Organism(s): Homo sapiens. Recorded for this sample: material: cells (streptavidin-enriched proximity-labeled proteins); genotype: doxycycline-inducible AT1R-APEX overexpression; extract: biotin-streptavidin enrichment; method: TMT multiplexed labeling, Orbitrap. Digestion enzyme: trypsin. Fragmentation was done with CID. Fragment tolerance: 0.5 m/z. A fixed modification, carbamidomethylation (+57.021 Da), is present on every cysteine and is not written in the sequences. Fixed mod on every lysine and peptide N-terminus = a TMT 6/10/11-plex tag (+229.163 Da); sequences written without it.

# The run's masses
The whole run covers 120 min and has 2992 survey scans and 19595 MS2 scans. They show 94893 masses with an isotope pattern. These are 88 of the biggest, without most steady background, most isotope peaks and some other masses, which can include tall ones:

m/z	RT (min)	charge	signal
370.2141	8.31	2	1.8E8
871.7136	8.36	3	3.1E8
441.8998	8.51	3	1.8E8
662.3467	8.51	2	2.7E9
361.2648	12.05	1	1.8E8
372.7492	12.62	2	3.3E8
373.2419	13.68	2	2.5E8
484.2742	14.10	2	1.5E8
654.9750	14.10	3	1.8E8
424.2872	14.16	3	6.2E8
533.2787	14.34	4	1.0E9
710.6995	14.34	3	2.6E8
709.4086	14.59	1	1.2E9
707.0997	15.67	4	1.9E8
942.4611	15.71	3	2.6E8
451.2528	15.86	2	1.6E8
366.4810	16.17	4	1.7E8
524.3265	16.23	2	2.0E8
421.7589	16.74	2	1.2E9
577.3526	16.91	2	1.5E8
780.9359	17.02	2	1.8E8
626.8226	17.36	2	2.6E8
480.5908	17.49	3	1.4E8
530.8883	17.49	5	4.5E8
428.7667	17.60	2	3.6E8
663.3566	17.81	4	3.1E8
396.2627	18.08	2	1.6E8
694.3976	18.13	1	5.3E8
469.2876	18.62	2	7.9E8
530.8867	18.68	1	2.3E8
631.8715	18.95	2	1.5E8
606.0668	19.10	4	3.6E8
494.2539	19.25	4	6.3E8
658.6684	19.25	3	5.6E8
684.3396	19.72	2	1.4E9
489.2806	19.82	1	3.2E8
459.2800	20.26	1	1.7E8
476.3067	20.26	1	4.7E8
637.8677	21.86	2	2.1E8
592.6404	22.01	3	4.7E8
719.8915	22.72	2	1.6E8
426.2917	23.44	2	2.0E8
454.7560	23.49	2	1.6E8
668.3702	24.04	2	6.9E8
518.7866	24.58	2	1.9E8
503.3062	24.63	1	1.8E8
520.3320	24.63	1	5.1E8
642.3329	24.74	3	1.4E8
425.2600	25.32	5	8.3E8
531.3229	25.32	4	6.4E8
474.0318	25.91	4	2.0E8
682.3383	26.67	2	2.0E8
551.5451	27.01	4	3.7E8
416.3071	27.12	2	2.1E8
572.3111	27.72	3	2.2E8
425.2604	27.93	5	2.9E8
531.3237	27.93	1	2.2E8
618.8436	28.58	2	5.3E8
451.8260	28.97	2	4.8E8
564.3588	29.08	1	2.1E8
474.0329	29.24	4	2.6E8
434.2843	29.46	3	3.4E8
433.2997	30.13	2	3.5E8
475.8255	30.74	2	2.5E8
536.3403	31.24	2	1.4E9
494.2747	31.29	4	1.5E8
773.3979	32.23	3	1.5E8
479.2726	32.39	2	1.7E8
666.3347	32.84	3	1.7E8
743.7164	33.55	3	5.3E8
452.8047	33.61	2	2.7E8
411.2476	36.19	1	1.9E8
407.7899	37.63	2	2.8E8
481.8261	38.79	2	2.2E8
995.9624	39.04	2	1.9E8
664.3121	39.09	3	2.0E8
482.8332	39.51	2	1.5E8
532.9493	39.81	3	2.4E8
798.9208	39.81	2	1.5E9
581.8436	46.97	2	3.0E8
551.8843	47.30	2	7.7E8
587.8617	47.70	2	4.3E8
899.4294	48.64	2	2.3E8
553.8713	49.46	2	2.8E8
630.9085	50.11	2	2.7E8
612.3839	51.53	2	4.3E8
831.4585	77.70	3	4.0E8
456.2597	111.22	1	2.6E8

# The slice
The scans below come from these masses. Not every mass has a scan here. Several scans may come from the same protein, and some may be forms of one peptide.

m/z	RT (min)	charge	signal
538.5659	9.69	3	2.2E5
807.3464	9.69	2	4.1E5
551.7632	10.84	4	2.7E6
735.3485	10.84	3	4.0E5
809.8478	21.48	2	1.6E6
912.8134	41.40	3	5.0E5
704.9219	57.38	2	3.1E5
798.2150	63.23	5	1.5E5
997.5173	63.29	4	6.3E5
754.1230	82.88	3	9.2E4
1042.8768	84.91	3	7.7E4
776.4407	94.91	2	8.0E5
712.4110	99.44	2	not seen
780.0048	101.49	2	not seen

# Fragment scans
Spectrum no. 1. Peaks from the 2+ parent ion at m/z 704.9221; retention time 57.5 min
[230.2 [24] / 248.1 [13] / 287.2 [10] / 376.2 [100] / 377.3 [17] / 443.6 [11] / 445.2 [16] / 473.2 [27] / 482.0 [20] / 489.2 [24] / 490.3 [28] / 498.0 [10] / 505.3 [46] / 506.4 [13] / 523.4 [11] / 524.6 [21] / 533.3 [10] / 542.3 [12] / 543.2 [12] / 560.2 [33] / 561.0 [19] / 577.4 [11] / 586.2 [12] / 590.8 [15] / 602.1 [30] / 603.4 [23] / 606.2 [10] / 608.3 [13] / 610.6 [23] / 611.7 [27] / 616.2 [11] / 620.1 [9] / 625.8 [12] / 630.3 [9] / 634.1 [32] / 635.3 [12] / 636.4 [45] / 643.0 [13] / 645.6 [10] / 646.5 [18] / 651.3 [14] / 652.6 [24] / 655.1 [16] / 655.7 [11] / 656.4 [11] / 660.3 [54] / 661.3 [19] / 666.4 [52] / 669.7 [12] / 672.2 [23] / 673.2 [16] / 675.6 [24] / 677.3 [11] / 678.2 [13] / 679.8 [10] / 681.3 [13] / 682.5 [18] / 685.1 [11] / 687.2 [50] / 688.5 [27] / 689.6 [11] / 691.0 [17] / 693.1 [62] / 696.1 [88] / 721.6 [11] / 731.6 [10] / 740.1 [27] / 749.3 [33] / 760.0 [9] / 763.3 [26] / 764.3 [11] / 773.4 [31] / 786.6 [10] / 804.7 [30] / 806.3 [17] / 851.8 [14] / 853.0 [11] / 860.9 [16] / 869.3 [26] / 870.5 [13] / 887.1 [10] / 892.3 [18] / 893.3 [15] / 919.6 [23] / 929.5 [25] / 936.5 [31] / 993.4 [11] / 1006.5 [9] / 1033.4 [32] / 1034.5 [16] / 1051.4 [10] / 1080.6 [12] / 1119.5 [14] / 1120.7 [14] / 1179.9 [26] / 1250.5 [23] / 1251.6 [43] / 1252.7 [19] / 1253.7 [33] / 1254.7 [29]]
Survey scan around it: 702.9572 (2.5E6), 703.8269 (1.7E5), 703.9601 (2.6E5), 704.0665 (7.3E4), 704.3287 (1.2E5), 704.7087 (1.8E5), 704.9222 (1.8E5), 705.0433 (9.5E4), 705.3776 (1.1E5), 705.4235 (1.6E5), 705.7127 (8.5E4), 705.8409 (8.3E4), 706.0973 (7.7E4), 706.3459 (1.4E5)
Assignment: GWYLGLNK (confidence 99%)
Source protein: Fibroblast growth factor 13 (FGF13, Q92913)
Peak annotations: b1 (287.2); y1 (376.2); y1 M+1 (377.3); a2 (445.2); b2 (473.2); y2 (490.3); y3 (603.4); a3 (608.3); b3 (636.4); y4 (660.3); y4 M+1 (661.3); precursor-H2O++ (696.1); b4 (749.3); y5 (773.4); b5 (806.3); y6 (936.5); b7 (1033.4); b7 M+1 (1034.5)

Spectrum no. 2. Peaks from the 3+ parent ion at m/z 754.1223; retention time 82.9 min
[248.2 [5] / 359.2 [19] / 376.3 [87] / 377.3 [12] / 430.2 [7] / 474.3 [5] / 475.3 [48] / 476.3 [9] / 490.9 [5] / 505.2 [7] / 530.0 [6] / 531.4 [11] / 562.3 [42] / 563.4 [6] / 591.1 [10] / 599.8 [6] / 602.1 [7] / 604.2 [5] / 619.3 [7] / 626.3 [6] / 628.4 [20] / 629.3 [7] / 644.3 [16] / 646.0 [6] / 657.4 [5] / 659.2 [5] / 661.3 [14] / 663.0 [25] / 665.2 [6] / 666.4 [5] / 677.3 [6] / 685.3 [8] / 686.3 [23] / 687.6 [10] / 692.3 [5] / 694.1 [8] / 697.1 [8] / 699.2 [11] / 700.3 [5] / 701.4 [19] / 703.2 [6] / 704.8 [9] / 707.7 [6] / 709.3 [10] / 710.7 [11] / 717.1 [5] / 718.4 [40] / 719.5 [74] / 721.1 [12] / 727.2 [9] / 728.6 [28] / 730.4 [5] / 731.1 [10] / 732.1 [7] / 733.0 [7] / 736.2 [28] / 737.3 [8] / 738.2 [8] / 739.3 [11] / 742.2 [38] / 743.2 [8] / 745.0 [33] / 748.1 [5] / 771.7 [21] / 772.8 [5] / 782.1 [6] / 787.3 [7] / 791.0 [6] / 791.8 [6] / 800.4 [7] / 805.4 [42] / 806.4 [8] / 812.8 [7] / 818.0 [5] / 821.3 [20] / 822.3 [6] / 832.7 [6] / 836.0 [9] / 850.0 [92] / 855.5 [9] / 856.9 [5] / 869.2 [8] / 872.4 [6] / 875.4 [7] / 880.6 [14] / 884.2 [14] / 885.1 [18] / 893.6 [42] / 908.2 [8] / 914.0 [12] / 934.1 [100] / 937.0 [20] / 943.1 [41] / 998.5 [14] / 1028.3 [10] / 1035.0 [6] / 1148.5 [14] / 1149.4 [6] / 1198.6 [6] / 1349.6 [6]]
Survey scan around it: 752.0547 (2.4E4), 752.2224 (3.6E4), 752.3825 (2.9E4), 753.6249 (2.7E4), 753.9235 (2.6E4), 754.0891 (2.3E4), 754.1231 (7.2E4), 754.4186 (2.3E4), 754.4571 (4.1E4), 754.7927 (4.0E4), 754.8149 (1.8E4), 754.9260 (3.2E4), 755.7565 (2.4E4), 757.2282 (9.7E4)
Assignment: SLTLGPSLSLGSISGVSVK (confidence 99%)
Source protein: Protein cordon-bleu (COBL, O75128)
Peak annotations: y1-NH3 (359.2); y1 (376.3); y1 M+1 (377.3); b2 (430.2); y2 (475.3); y2 M+1 (476.3); y3 (562.3); y3 M+1 (563.4); b10++ (599.8); b11-H2O++ (619.3); b11++ (628.4); b4 (644.3); y4 (661.3); b12-H2O++ (663.0); b5 (701.4); y5 (718.4); b13-H2O++ (719.5); b13++ (728.6); y6 (805.4); y6 M+1 (806.4); b16++ (850.0); b17++ (893.6); b18-H2O++ (934.1); b18++ (943.1); b8 (998.5); b10 (1198.6)

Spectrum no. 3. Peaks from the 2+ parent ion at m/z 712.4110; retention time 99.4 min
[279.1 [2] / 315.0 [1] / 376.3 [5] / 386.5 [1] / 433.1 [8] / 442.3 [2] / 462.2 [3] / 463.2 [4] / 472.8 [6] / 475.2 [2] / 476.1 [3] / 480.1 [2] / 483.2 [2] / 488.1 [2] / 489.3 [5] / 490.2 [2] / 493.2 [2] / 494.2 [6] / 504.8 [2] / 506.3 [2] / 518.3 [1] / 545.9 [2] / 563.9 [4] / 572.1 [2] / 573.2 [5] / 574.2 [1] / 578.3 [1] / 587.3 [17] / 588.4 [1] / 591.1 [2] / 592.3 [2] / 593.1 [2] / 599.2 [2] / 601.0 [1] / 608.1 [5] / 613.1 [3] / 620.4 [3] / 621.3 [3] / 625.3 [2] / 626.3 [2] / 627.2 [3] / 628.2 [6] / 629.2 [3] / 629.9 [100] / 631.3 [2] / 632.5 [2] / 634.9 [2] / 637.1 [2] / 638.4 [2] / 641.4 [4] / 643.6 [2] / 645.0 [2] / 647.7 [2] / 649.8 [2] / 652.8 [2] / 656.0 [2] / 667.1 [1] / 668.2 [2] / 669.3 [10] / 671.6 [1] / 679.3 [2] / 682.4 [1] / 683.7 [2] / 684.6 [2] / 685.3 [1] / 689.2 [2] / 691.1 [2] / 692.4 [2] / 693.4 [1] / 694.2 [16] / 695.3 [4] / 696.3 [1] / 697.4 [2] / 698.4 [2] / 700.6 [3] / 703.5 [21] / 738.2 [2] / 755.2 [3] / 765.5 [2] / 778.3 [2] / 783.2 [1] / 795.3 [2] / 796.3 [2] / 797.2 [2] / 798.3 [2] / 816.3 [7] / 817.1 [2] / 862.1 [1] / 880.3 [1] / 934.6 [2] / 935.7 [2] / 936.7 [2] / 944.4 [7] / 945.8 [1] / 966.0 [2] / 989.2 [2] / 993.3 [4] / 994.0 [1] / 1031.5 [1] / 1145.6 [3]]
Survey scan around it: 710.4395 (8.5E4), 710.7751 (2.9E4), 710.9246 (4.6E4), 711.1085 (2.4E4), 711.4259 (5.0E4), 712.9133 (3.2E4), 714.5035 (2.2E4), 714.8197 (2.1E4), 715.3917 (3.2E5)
Assignment: VINIFQSNLF (confidence 99%)
Source protein: Disks large homolog 1 (DLG1, Q12959)
Peak annotations: b2 (442.3); y5-NH3 (591.1); y5 (608.1); a4 (641.4); b4 (669.3); precursor-H2O++ (703.5); y6 (755.2); b5-H2O (798.3); b5 (816.3); b5 M+1 (817.1); b6 (944.4); b8 (1145.6)

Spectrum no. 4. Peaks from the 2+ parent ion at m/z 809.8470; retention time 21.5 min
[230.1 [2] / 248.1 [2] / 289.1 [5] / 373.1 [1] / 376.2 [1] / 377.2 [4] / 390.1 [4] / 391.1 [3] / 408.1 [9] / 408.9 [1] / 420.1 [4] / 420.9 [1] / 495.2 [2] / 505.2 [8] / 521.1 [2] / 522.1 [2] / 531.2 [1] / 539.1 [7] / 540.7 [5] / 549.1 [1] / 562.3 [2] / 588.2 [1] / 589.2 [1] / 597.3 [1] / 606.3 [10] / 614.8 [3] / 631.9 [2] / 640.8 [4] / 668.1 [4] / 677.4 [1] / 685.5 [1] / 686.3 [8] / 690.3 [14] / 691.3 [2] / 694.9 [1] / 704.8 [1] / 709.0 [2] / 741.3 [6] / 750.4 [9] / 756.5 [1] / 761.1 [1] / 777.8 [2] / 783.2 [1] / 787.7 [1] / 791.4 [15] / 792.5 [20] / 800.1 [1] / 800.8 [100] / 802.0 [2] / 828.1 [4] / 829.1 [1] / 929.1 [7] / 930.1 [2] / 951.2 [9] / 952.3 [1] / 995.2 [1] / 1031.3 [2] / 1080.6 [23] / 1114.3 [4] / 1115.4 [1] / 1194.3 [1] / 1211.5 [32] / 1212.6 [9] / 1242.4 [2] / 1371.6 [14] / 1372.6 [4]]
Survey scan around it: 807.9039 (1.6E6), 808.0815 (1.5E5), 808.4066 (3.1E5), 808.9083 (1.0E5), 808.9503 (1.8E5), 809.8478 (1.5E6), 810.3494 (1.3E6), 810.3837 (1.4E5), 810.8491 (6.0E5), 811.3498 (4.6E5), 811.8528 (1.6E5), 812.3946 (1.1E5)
Assignment: FQGQTCEMCQT (confidence 99%)
Source protein: Integrin beta-1 (ITGB1, P05556)
Peak annotations: b1 (377.2); y3-H2O (390.1); y3 (408.1); y3 M+1 (408.9); b2 (505.2); y4-H2O (521.1); y4 (539.1); b3 (562.3); y5 (668.1); b4 (690.3); b4 M+1 (691.3); b5 (791.4); precursor-H2O++ (800.8); y6 (828.1); y6 M+1 (829.1); b6 (951.2); b6 M+1 (952.3); b7 (1080.6); y9 (1114.3); y9 M+1 (1115.4); b8 (1211.5); b8 M+1 (1212.6); y10 (1242.4); b9 (1371.6); b9 M+1 (1372.6)

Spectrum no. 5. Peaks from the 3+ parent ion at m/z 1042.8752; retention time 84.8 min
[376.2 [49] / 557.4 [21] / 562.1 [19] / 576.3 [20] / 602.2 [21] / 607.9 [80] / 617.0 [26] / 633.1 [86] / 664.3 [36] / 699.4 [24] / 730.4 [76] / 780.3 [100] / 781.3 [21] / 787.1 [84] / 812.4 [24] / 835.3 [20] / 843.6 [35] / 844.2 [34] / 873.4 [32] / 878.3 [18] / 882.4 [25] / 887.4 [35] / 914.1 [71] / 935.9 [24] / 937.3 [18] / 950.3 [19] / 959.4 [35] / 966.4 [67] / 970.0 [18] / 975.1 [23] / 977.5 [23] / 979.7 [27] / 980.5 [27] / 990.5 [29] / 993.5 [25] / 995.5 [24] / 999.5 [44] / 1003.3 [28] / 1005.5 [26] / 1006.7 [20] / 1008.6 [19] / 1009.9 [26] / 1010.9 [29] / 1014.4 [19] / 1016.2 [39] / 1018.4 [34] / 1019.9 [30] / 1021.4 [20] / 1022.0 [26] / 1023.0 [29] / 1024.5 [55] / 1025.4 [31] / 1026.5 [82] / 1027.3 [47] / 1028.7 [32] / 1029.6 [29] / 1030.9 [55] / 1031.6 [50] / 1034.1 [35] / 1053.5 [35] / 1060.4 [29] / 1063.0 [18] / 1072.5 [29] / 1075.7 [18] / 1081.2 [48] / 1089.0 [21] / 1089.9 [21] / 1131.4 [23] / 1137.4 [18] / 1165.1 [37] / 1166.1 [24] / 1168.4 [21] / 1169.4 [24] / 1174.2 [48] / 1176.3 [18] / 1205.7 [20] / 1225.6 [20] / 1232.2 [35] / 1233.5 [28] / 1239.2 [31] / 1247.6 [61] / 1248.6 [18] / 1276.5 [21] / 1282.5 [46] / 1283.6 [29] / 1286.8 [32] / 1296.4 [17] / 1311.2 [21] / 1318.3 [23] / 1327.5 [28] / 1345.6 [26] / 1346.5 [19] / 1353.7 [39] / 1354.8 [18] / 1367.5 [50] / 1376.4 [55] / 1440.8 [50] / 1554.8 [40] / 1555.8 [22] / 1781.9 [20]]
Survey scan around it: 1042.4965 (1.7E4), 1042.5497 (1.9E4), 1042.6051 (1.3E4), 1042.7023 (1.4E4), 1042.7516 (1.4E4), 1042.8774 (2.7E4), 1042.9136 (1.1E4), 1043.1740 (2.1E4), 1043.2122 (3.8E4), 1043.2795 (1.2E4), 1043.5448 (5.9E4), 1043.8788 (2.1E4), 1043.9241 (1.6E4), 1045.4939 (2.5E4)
Assignment: TCAHLFTATINLNSANDSWFGSLK (confidence 99%)
Source protein: Tight junction protein 2 (TJP2, Q9UDY2)
Peak annotations: y1 (376.2); b3 (562.1); y3 (576.3); b9++ (617.0); y4 (633.1); b4 (699.4); b11++ (730.4); y5 (780.3); y5 M+1 (781.3); b12++ (787.1); b5 (812.4); b13++ (844.2); b14++ (887.4); b6 (959.4); y6 (966.4); b16++ (980.5); y17++ (1034.1); y7 (1053.5); b7 (1060.4); b18++ (1081.2); b8 (1131.4); y8 (1168.4); b19++ (1174.2); y20-H2O++ (1205.7); b20++ (1247.6); b21++ (1276.5); y9 (1282.5); y9 M+1 (1283.6); b10 (1345.6); b10 M+1 (1346.5); y10 (1353.7); y10 M+1 (1354.8); b23++ (1376.4); y11 (1440.8); y12 (1554.8); y12 M+1 (1555.8); y14 (1781.9)

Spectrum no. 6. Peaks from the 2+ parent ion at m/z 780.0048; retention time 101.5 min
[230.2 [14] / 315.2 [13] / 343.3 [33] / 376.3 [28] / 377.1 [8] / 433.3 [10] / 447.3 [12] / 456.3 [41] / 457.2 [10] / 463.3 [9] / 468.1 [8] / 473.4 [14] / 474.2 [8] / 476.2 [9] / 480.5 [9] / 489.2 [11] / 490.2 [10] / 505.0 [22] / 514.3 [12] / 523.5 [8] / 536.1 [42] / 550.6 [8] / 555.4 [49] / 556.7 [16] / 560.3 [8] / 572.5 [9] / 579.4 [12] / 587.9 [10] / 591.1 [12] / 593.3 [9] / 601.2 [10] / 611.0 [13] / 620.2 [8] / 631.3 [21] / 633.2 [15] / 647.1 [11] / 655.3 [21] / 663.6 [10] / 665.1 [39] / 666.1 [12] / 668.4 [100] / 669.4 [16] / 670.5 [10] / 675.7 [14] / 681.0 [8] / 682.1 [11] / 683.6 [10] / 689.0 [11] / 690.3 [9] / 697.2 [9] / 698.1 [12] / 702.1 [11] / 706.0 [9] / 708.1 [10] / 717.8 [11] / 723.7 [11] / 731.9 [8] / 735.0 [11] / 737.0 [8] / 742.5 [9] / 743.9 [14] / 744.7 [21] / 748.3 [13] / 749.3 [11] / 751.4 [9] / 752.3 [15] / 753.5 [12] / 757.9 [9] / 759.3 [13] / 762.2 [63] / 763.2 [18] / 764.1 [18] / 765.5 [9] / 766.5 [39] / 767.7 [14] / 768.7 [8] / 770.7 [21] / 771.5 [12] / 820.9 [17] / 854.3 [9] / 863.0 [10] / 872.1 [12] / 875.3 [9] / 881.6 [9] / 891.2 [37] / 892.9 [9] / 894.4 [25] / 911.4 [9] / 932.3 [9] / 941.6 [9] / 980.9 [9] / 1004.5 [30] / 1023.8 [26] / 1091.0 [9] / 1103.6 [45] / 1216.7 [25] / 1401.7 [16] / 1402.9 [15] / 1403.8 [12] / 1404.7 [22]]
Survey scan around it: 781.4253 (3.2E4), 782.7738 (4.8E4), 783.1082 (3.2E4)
Assignment: LIVLLLECK (confidence 99%)
Source protein: Mitotic checkpoint serine/threonine-protein kinase BUB1 (BUB1, O43683)
Peak annotations: a1 (315.2); b1 (343.3); y1 (376.3); y1 M+1 (377.1); b2 (456.3); b2 M+1 (457.2); y2 (536.1); b3 (555.4); y3 (665.1); y3 M+1 (666.1); b4 (668.4); b4 M+1 (669.4); y5 (891.2); b6 (894.4); y6 (1004.5); b7 (1023.8); y7 (1103.6); y8 (1216.7)

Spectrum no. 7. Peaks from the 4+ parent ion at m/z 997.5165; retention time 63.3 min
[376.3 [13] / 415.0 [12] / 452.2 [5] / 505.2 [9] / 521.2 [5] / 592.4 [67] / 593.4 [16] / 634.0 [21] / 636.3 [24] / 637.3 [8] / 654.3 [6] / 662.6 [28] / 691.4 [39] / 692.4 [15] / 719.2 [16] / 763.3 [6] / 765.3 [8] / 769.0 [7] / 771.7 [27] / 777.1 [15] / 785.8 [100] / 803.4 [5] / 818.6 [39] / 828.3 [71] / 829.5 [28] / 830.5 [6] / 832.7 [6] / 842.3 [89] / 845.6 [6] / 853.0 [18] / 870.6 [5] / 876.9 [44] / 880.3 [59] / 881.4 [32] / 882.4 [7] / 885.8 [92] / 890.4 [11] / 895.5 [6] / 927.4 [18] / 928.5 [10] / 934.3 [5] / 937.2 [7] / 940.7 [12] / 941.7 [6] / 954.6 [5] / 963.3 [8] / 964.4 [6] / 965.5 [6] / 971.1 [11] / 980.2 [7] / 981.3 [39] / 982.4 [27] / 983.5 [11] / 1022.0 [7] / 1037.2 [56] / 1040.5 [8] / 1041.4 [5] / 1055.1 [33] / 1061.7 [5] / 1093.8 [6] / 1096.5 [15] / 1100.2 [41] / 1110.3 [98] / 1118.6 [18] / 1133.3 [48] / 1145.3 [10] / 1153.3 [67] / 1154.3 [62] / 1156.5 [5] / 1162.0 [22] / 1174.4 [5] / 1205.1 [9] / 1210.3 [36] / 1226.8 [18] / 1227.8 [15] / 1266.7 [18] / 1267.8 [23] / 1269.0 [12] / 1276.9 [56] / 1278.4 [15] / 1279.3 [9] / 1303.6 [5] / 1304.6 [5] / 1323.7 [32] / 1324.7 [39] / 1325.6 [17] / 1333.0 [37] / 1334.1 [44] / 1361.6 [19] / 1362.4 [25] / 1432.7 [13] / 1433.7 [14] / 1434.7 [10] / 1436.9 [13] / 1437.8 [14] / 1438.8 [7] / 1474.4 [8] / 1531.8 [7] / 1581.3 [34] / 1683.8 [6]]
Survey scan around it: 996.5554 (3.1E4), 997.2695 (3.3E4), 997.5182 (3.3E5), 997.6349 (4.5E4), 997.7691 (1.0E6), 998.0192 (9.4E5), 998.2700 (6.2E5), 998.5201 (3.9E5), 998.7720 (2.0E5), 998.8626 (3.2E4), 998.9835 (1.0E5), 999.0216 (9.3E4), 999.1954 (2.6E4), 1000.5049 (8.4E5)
Assignment: YQDEDTPPQEHISPQITNEVIGPELVHVSEK (confidence 99%)
Source protein: Disks large homolog 1 (DLG1, Q12959)
Peak annotations: y1 (376.3); y2 (505.2); b2 (521.2); y3 (592.4); y3 M+1 (593.4); y9++ (634.0); b3 (636.3); b3 M+1 (637.3); y10++ (662.6); y4 (691.4); y4 M+1 (692.4); b4 (765.3); b11++ (785.8); y5 (828.3); y5 M+1 (829.5); b12++ (842.3); b5 (880.3); b5 M+1 (881.4); b13++ (885.8); y6 (927.4); y6 M+1 (928.5); y15++ (940.7); b6-H2O (963.3); b6 (981.3); b6 M+1 (982.4); y7 (1040.5); y7 M+1 (1041.4); b17-NH3++ or b17-H2O++ (1096.5); y19++ (1153.3); b18++ (1162.0); b19++ (1226.8); y9 (1266.7); y21++ (1278.4); b9 (1303.6); b9 M+1 (1304.6); y10 (1323.7); b21++ (1333.0); b22++ (1361.6); b10 (1432.7); b10 M+1 (1433.7); y11 (1436.9); y11 M+1 (1437.8); b24++ (1474.4)

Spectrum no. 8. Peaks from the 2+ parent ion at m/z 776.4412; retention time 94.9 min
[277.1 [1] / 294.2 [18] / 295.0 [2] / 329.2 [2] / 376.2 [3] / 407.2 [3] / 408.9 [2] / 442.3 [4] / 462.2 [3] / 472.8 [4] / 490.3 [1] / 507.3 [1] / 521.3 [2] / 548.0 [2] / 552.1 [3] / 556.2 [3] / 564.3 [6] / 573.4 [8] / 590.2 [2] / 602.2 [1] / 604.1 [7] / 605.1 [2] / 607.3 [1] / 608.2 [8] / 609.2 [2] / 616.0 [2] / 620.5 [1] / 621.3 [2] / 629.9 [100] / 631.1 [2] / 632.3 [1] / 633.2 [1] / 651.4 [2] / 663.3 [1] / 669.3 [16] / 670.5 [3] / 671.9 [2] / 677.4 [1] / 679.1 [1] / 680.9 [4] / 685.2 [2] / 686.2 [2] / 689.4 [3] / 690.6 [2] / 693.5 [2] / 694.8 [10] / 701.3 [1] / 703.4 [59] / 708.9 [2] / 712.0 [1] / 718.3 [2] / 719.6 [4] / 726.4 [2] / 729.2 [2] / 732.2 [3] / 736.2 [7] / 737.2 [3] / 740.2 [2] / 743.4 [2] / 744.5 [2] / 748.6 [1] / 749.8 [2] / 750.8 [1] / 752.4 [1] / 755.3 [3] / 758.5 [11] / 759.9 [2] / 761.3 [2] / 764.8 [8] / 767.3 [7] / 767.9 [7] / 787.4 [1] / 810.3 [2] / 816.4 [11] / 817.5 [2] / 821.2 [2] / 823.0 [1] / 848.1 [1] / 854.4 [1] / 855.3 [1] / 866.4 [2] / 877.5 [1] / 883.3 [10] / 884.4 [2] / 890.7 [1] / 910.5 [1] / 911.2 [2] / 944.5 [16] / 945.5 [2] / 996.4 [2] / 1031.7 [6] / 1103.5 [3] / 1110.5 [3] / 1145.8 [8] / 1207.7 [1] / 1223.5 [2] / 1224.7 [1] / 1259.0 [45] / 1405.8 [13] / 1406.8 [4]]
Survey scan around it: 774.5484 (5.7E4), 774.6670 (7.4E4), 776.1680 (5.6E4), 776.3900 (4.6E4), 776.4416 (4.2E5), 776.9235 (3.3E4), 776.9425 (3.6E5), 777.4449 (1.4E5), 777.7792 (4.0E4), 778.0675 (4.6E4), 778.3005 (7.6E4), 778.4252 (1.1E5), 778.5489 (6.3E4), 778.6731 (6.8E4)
Against scan 3, this peptide measures about 128.06 Da heavier. The peaks in common include that scan's b2, b4, b5, b6 and b8. Moved by the same mass: that scan's y5 to 736.2 (y6 here), y6 to 883.3 (y7 here).
Assignment: VINIFQSNLFQ (confidence 99%)
Source protein: Disks large homolog 1 (DLG1, Q12959)
Peak annotations: y2 (294.2); b1 (329.2); y3 (407.2); b2 (442.3); y4 (521.3); b3 (556.2); y5 (608.2); y5 M+1 (609.2); b4 (669.3); b4 M+1 (670.5); y6 (736.2); y6 M+1 (737.2); b5 (816.4); b5 M+1 (817.5); y7 (883.3); y7 M+1 (884.4); b6 (944.5); b6 M+1 (945.5); b7 (1031.7); y9 (1110.5); b8 (1145.8); b9 (1259.0); b10 (1405.8); b10 M+1 (1406.8)

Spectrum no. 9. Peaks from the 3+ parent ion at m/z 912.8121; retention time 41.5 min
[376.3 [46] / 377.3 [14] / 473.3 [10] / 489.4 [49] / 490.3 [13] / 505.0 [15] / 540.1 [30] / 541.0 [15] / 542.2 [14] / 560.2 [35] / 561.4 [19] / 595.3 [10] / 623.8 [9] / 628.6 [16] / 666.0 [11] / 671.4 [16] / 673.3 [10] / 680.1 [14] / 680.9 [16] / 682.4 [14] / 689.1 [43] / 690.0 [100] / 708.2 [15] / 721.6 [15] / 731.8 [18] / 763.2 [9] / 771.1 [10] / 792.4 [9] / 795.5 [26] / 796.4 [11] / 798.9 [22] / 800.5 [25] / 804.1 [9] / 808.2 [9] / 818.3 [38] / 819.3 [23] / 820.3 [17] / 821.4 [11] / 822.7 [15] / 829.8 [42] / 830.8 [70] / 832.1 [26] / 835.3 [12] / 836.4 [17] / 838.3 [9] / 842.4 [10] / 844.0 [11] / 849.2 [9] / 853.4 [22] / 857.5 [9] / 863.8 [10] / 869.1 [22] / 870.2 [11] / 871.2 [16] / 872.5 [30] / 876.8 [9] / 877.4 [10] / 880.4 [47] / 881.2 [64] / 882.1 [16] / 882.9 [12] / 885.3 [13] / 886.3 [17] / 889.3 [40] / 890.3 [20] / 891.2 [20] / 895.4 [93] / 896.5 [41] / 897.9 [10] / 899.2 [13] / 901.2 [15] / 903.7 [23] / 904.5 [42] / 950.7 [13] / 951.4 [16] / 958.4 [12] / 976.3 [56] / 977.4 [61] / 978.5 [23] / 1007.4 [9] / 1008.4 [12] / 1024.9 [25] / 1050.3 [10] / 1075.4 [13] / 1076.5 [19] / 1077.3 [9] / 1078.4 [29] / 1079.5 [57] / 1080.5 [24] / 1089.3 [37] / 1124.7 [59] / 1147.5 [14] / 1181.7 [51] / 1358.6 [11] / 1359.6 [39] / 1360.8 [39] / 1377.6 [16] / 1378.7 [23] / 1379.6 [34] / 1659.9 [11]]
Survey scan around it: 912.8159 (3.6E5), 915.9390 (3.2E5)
Assignment: VHELQGN[Deamidated]APSDPDAVSAEEALK (confidence 45%); VHELQ[Deamidated]GNAPSDPDAVSAEEALK (confidence 15%); VHELQGNAPSDPDAVSAEEALK selected as M+1 (confidence 5%)
Source protein: Elongator complex protein 1 (ELP1, O95163), if the peptide is right
Peak annotations, assuming the first: y1 (376.3); y1 M+1 (377.3); y2 (489.4); y2 M+1 (490.3); b8++ (540.1); y3 (560.2); b3 (595.3); y4 (689.1); b11++ (690.0); b4 (708.2); y5 (818.3); y5 M+1 (819.3); y14++ (829.8); b5 (836.4); b15++ (881.2); y6 (889.3); y6 M+1 (890.3); y17++ or b17-H2O++ (950.7); y7-H2O (958.4); y7 (976.3); b7 (1008.4); y8 (1075.4); b8 (1079.5); b8 M+1 (1080.5); b19++ (1089.3); b20++ (1124.7); y11 (1358.6); b11 (1378.7)

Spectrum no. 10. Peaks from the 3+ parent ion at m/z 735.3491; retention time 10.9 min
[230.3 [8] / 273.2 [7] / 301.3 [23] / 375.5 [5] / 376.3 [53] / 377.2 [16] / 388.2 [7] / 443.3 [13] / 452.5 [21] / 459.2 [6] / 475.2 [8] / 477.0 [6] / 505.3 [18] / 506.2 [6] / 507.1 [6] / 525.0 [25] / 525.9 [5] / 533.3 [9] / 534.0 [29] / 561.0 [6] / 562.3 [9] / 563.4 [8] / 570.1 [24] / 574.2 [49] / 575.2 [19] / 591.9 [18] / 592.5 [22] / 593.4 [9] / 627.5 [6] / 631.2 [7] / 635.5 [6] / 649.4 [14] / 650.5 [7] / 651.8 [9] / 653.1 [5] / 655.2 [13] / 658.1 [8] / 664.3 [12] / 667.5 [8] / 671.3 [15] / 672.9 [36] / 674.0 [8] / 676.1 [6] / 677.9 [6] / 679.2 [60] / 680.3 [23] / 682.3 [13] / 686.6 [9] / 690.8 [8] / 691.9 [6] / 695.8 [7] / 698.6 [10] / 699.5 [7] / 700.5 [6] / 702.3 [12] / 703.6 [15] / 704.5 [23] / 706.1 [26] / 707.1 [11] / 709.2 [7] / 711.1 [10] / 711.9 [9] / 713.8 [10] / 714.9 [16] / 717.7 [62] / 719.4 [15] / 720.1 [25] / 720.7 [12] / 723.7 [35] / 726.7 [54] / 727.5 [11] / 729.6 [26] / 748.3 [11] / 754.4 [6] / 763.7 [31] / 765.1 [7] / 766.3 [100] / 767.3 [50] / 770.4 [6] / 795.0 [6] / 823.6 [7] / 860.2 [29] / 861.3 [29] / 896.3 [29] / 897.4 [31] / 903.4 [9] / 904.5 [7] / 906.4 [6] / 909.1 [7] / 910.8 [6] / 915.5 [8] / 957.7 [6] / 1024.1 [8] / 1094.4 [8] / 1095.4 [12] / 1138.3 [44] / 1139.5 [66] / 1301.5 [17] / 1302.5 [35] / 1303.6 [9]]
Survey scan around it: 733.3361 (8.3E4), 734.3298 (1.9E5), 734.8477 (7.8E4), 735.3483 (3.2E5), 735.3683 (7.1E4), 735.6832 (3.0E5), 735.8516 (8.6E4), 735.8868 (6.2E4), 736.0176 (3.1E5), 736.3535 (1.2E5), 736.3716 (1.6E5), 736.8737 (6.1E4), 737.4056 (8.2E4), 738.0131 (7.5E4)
Assignment: HQYSDYDYHSSSEK (confidence 99%)
Source protein: Tight junction protein 2 (TJP2, Q9UDY2)
Peak annotations: y1 (376.3); y1 M+1 (377.2); y2 (505.3); y2 M+1 (506.2); y7++ (534.0); b7++ (570.1); b3 (658.1); y9++ (672.9); y4 (679.2); y4 M+1 (680.3); b9++ (720.1); y5-H2O (748.3); b10++ (763.7); y5 (766.3); y5 M+1 (767.3); b5 (860.2); y6 (903.4); b7 (1138.3); b8 (1301.5)

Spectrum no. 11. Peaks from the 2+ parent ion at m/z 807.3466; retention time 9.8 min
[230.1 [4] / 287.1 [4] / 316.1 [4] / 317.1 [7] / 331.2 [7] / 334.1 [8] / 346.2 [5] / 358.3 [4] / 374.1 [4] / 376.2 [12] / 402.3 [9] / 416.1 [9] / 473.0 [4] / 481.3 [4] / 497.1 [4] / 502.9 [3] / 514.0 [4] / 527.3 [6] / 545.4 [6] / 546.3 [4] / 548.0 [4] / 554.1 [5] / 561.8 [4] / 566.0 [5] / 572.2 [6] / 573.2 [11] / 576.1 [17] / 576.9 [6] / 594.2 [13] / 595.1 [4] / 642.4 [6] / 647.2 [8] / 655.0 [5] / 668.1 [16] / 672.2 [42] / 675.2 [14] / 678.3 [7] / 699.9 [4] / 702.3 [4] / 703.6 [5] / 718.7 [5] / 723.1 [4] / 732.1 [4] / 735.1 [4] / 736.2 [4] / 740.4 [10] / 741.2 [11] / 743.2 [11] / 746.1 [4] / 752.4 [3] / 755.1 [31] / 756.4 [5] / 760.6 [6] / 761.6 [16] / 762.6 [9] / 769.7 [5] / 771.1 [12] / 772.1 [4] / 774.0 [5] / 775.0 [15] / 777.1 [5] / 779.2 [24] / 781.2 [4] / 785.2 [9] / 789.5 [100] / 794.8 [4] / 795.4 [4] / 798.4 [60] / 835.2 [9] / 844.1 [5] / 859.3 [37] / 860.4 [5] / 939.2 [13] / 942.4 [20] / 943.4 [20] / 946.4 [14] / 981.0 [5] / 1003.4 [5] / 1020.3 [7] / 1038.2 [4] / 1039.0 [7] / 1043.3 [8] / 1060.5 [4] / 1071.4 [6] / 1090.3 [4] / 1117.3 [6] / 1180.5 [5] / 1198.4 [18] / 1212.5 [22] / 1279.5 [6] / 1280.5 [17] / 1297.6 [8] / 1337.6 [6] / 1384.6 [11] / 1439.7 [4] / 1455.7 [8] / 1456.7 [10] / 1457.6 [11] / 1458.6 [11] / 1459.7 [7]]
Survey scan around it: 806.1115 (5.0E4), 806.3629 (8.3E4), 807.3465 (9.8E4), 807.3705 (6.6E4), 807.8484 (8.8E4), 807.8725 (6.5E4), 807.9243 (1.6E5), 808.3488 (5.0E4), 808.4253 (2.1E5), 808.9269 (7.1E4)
Assignment: GECVCGQCVCR (confidence 99%)
Source protein: Integrin beta-1 (ITGB1, P05556)
Peak annotations: b1 (287.1); y2-H2O (317.1); b2 (416.1); b3 (576.1); y4 (594.2); y4 M+1 (595.1); a4 (647.2); b4 (675.2); y6 (779.2); precursor-H2O++ (798.4); b5 (835.2); y7 (939.2); b7-NH3 (1003.4); b7 (1020.3); y9 (1198.4); b9 (1279.5)

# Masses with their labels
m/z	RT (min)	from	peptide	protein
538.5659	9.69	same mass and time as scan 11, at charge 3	GECVCGQCVCR	ITGB1
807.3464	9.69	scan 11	GECVCGQCVCR	ITGB1
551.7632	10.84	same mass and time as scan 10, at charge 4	HQYSDYDYHSSSEK	TJP2
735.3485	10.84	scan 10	HQYSDYDYHSSSEK	TJP2
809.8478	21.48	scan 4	FQGQTCEMCQT	ITGB1
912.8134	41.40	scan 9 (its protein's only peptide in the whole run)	VHELQGN[Deamidated]APSDPDAVSAEEALK (only a guess)	ELP1, if the peptide is right (rests on one peptide)
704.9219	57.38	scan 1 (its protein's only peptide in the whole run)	GWYLGLNK	FGF13 (rests on one peptide)
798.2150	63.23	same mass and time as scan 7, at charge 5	YQDEDTPPQEHISPQITNEVIGPELVHVSEK	DLG1
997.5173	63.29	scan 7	YQDEDTPPQEHISPQITNEVIGPELVHVSEK	DLG1
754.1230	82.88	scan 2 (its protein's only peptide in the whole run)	SLTLGPSLSLGSISGVSVK	COBL (rests on one peptide)
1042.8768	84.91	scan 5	TCAHLFTATINLNSANDSWFGSLK	TJP2
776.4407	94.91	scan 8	VINIFQSNLFQ	DLG1
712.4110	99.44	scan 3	VINIFQSNLF	DLG1
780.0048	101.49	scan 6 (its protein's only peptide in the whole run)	LIVLLLECK	BUB1 (rests on one peptide)

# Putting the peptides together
- Scans 3, 7 and 8: 3 peptides of Disks large homolog 1 (DLG1, Q12959). These scans cover residues 37-47 and 110-140 of its 904 residues.
- Scans 4 and 11: 2 peptides of Integrin beta-1 (ITGB1, P05556). These scans cover residues 529-539 and 625-635 of its 798 residues.
- Scans 5 and 10: 2 peptides of Tight junction protein 2 (TJP2, Q9UDY2). These scans cover residues 421-434 and 849-872 of its 1190 residues.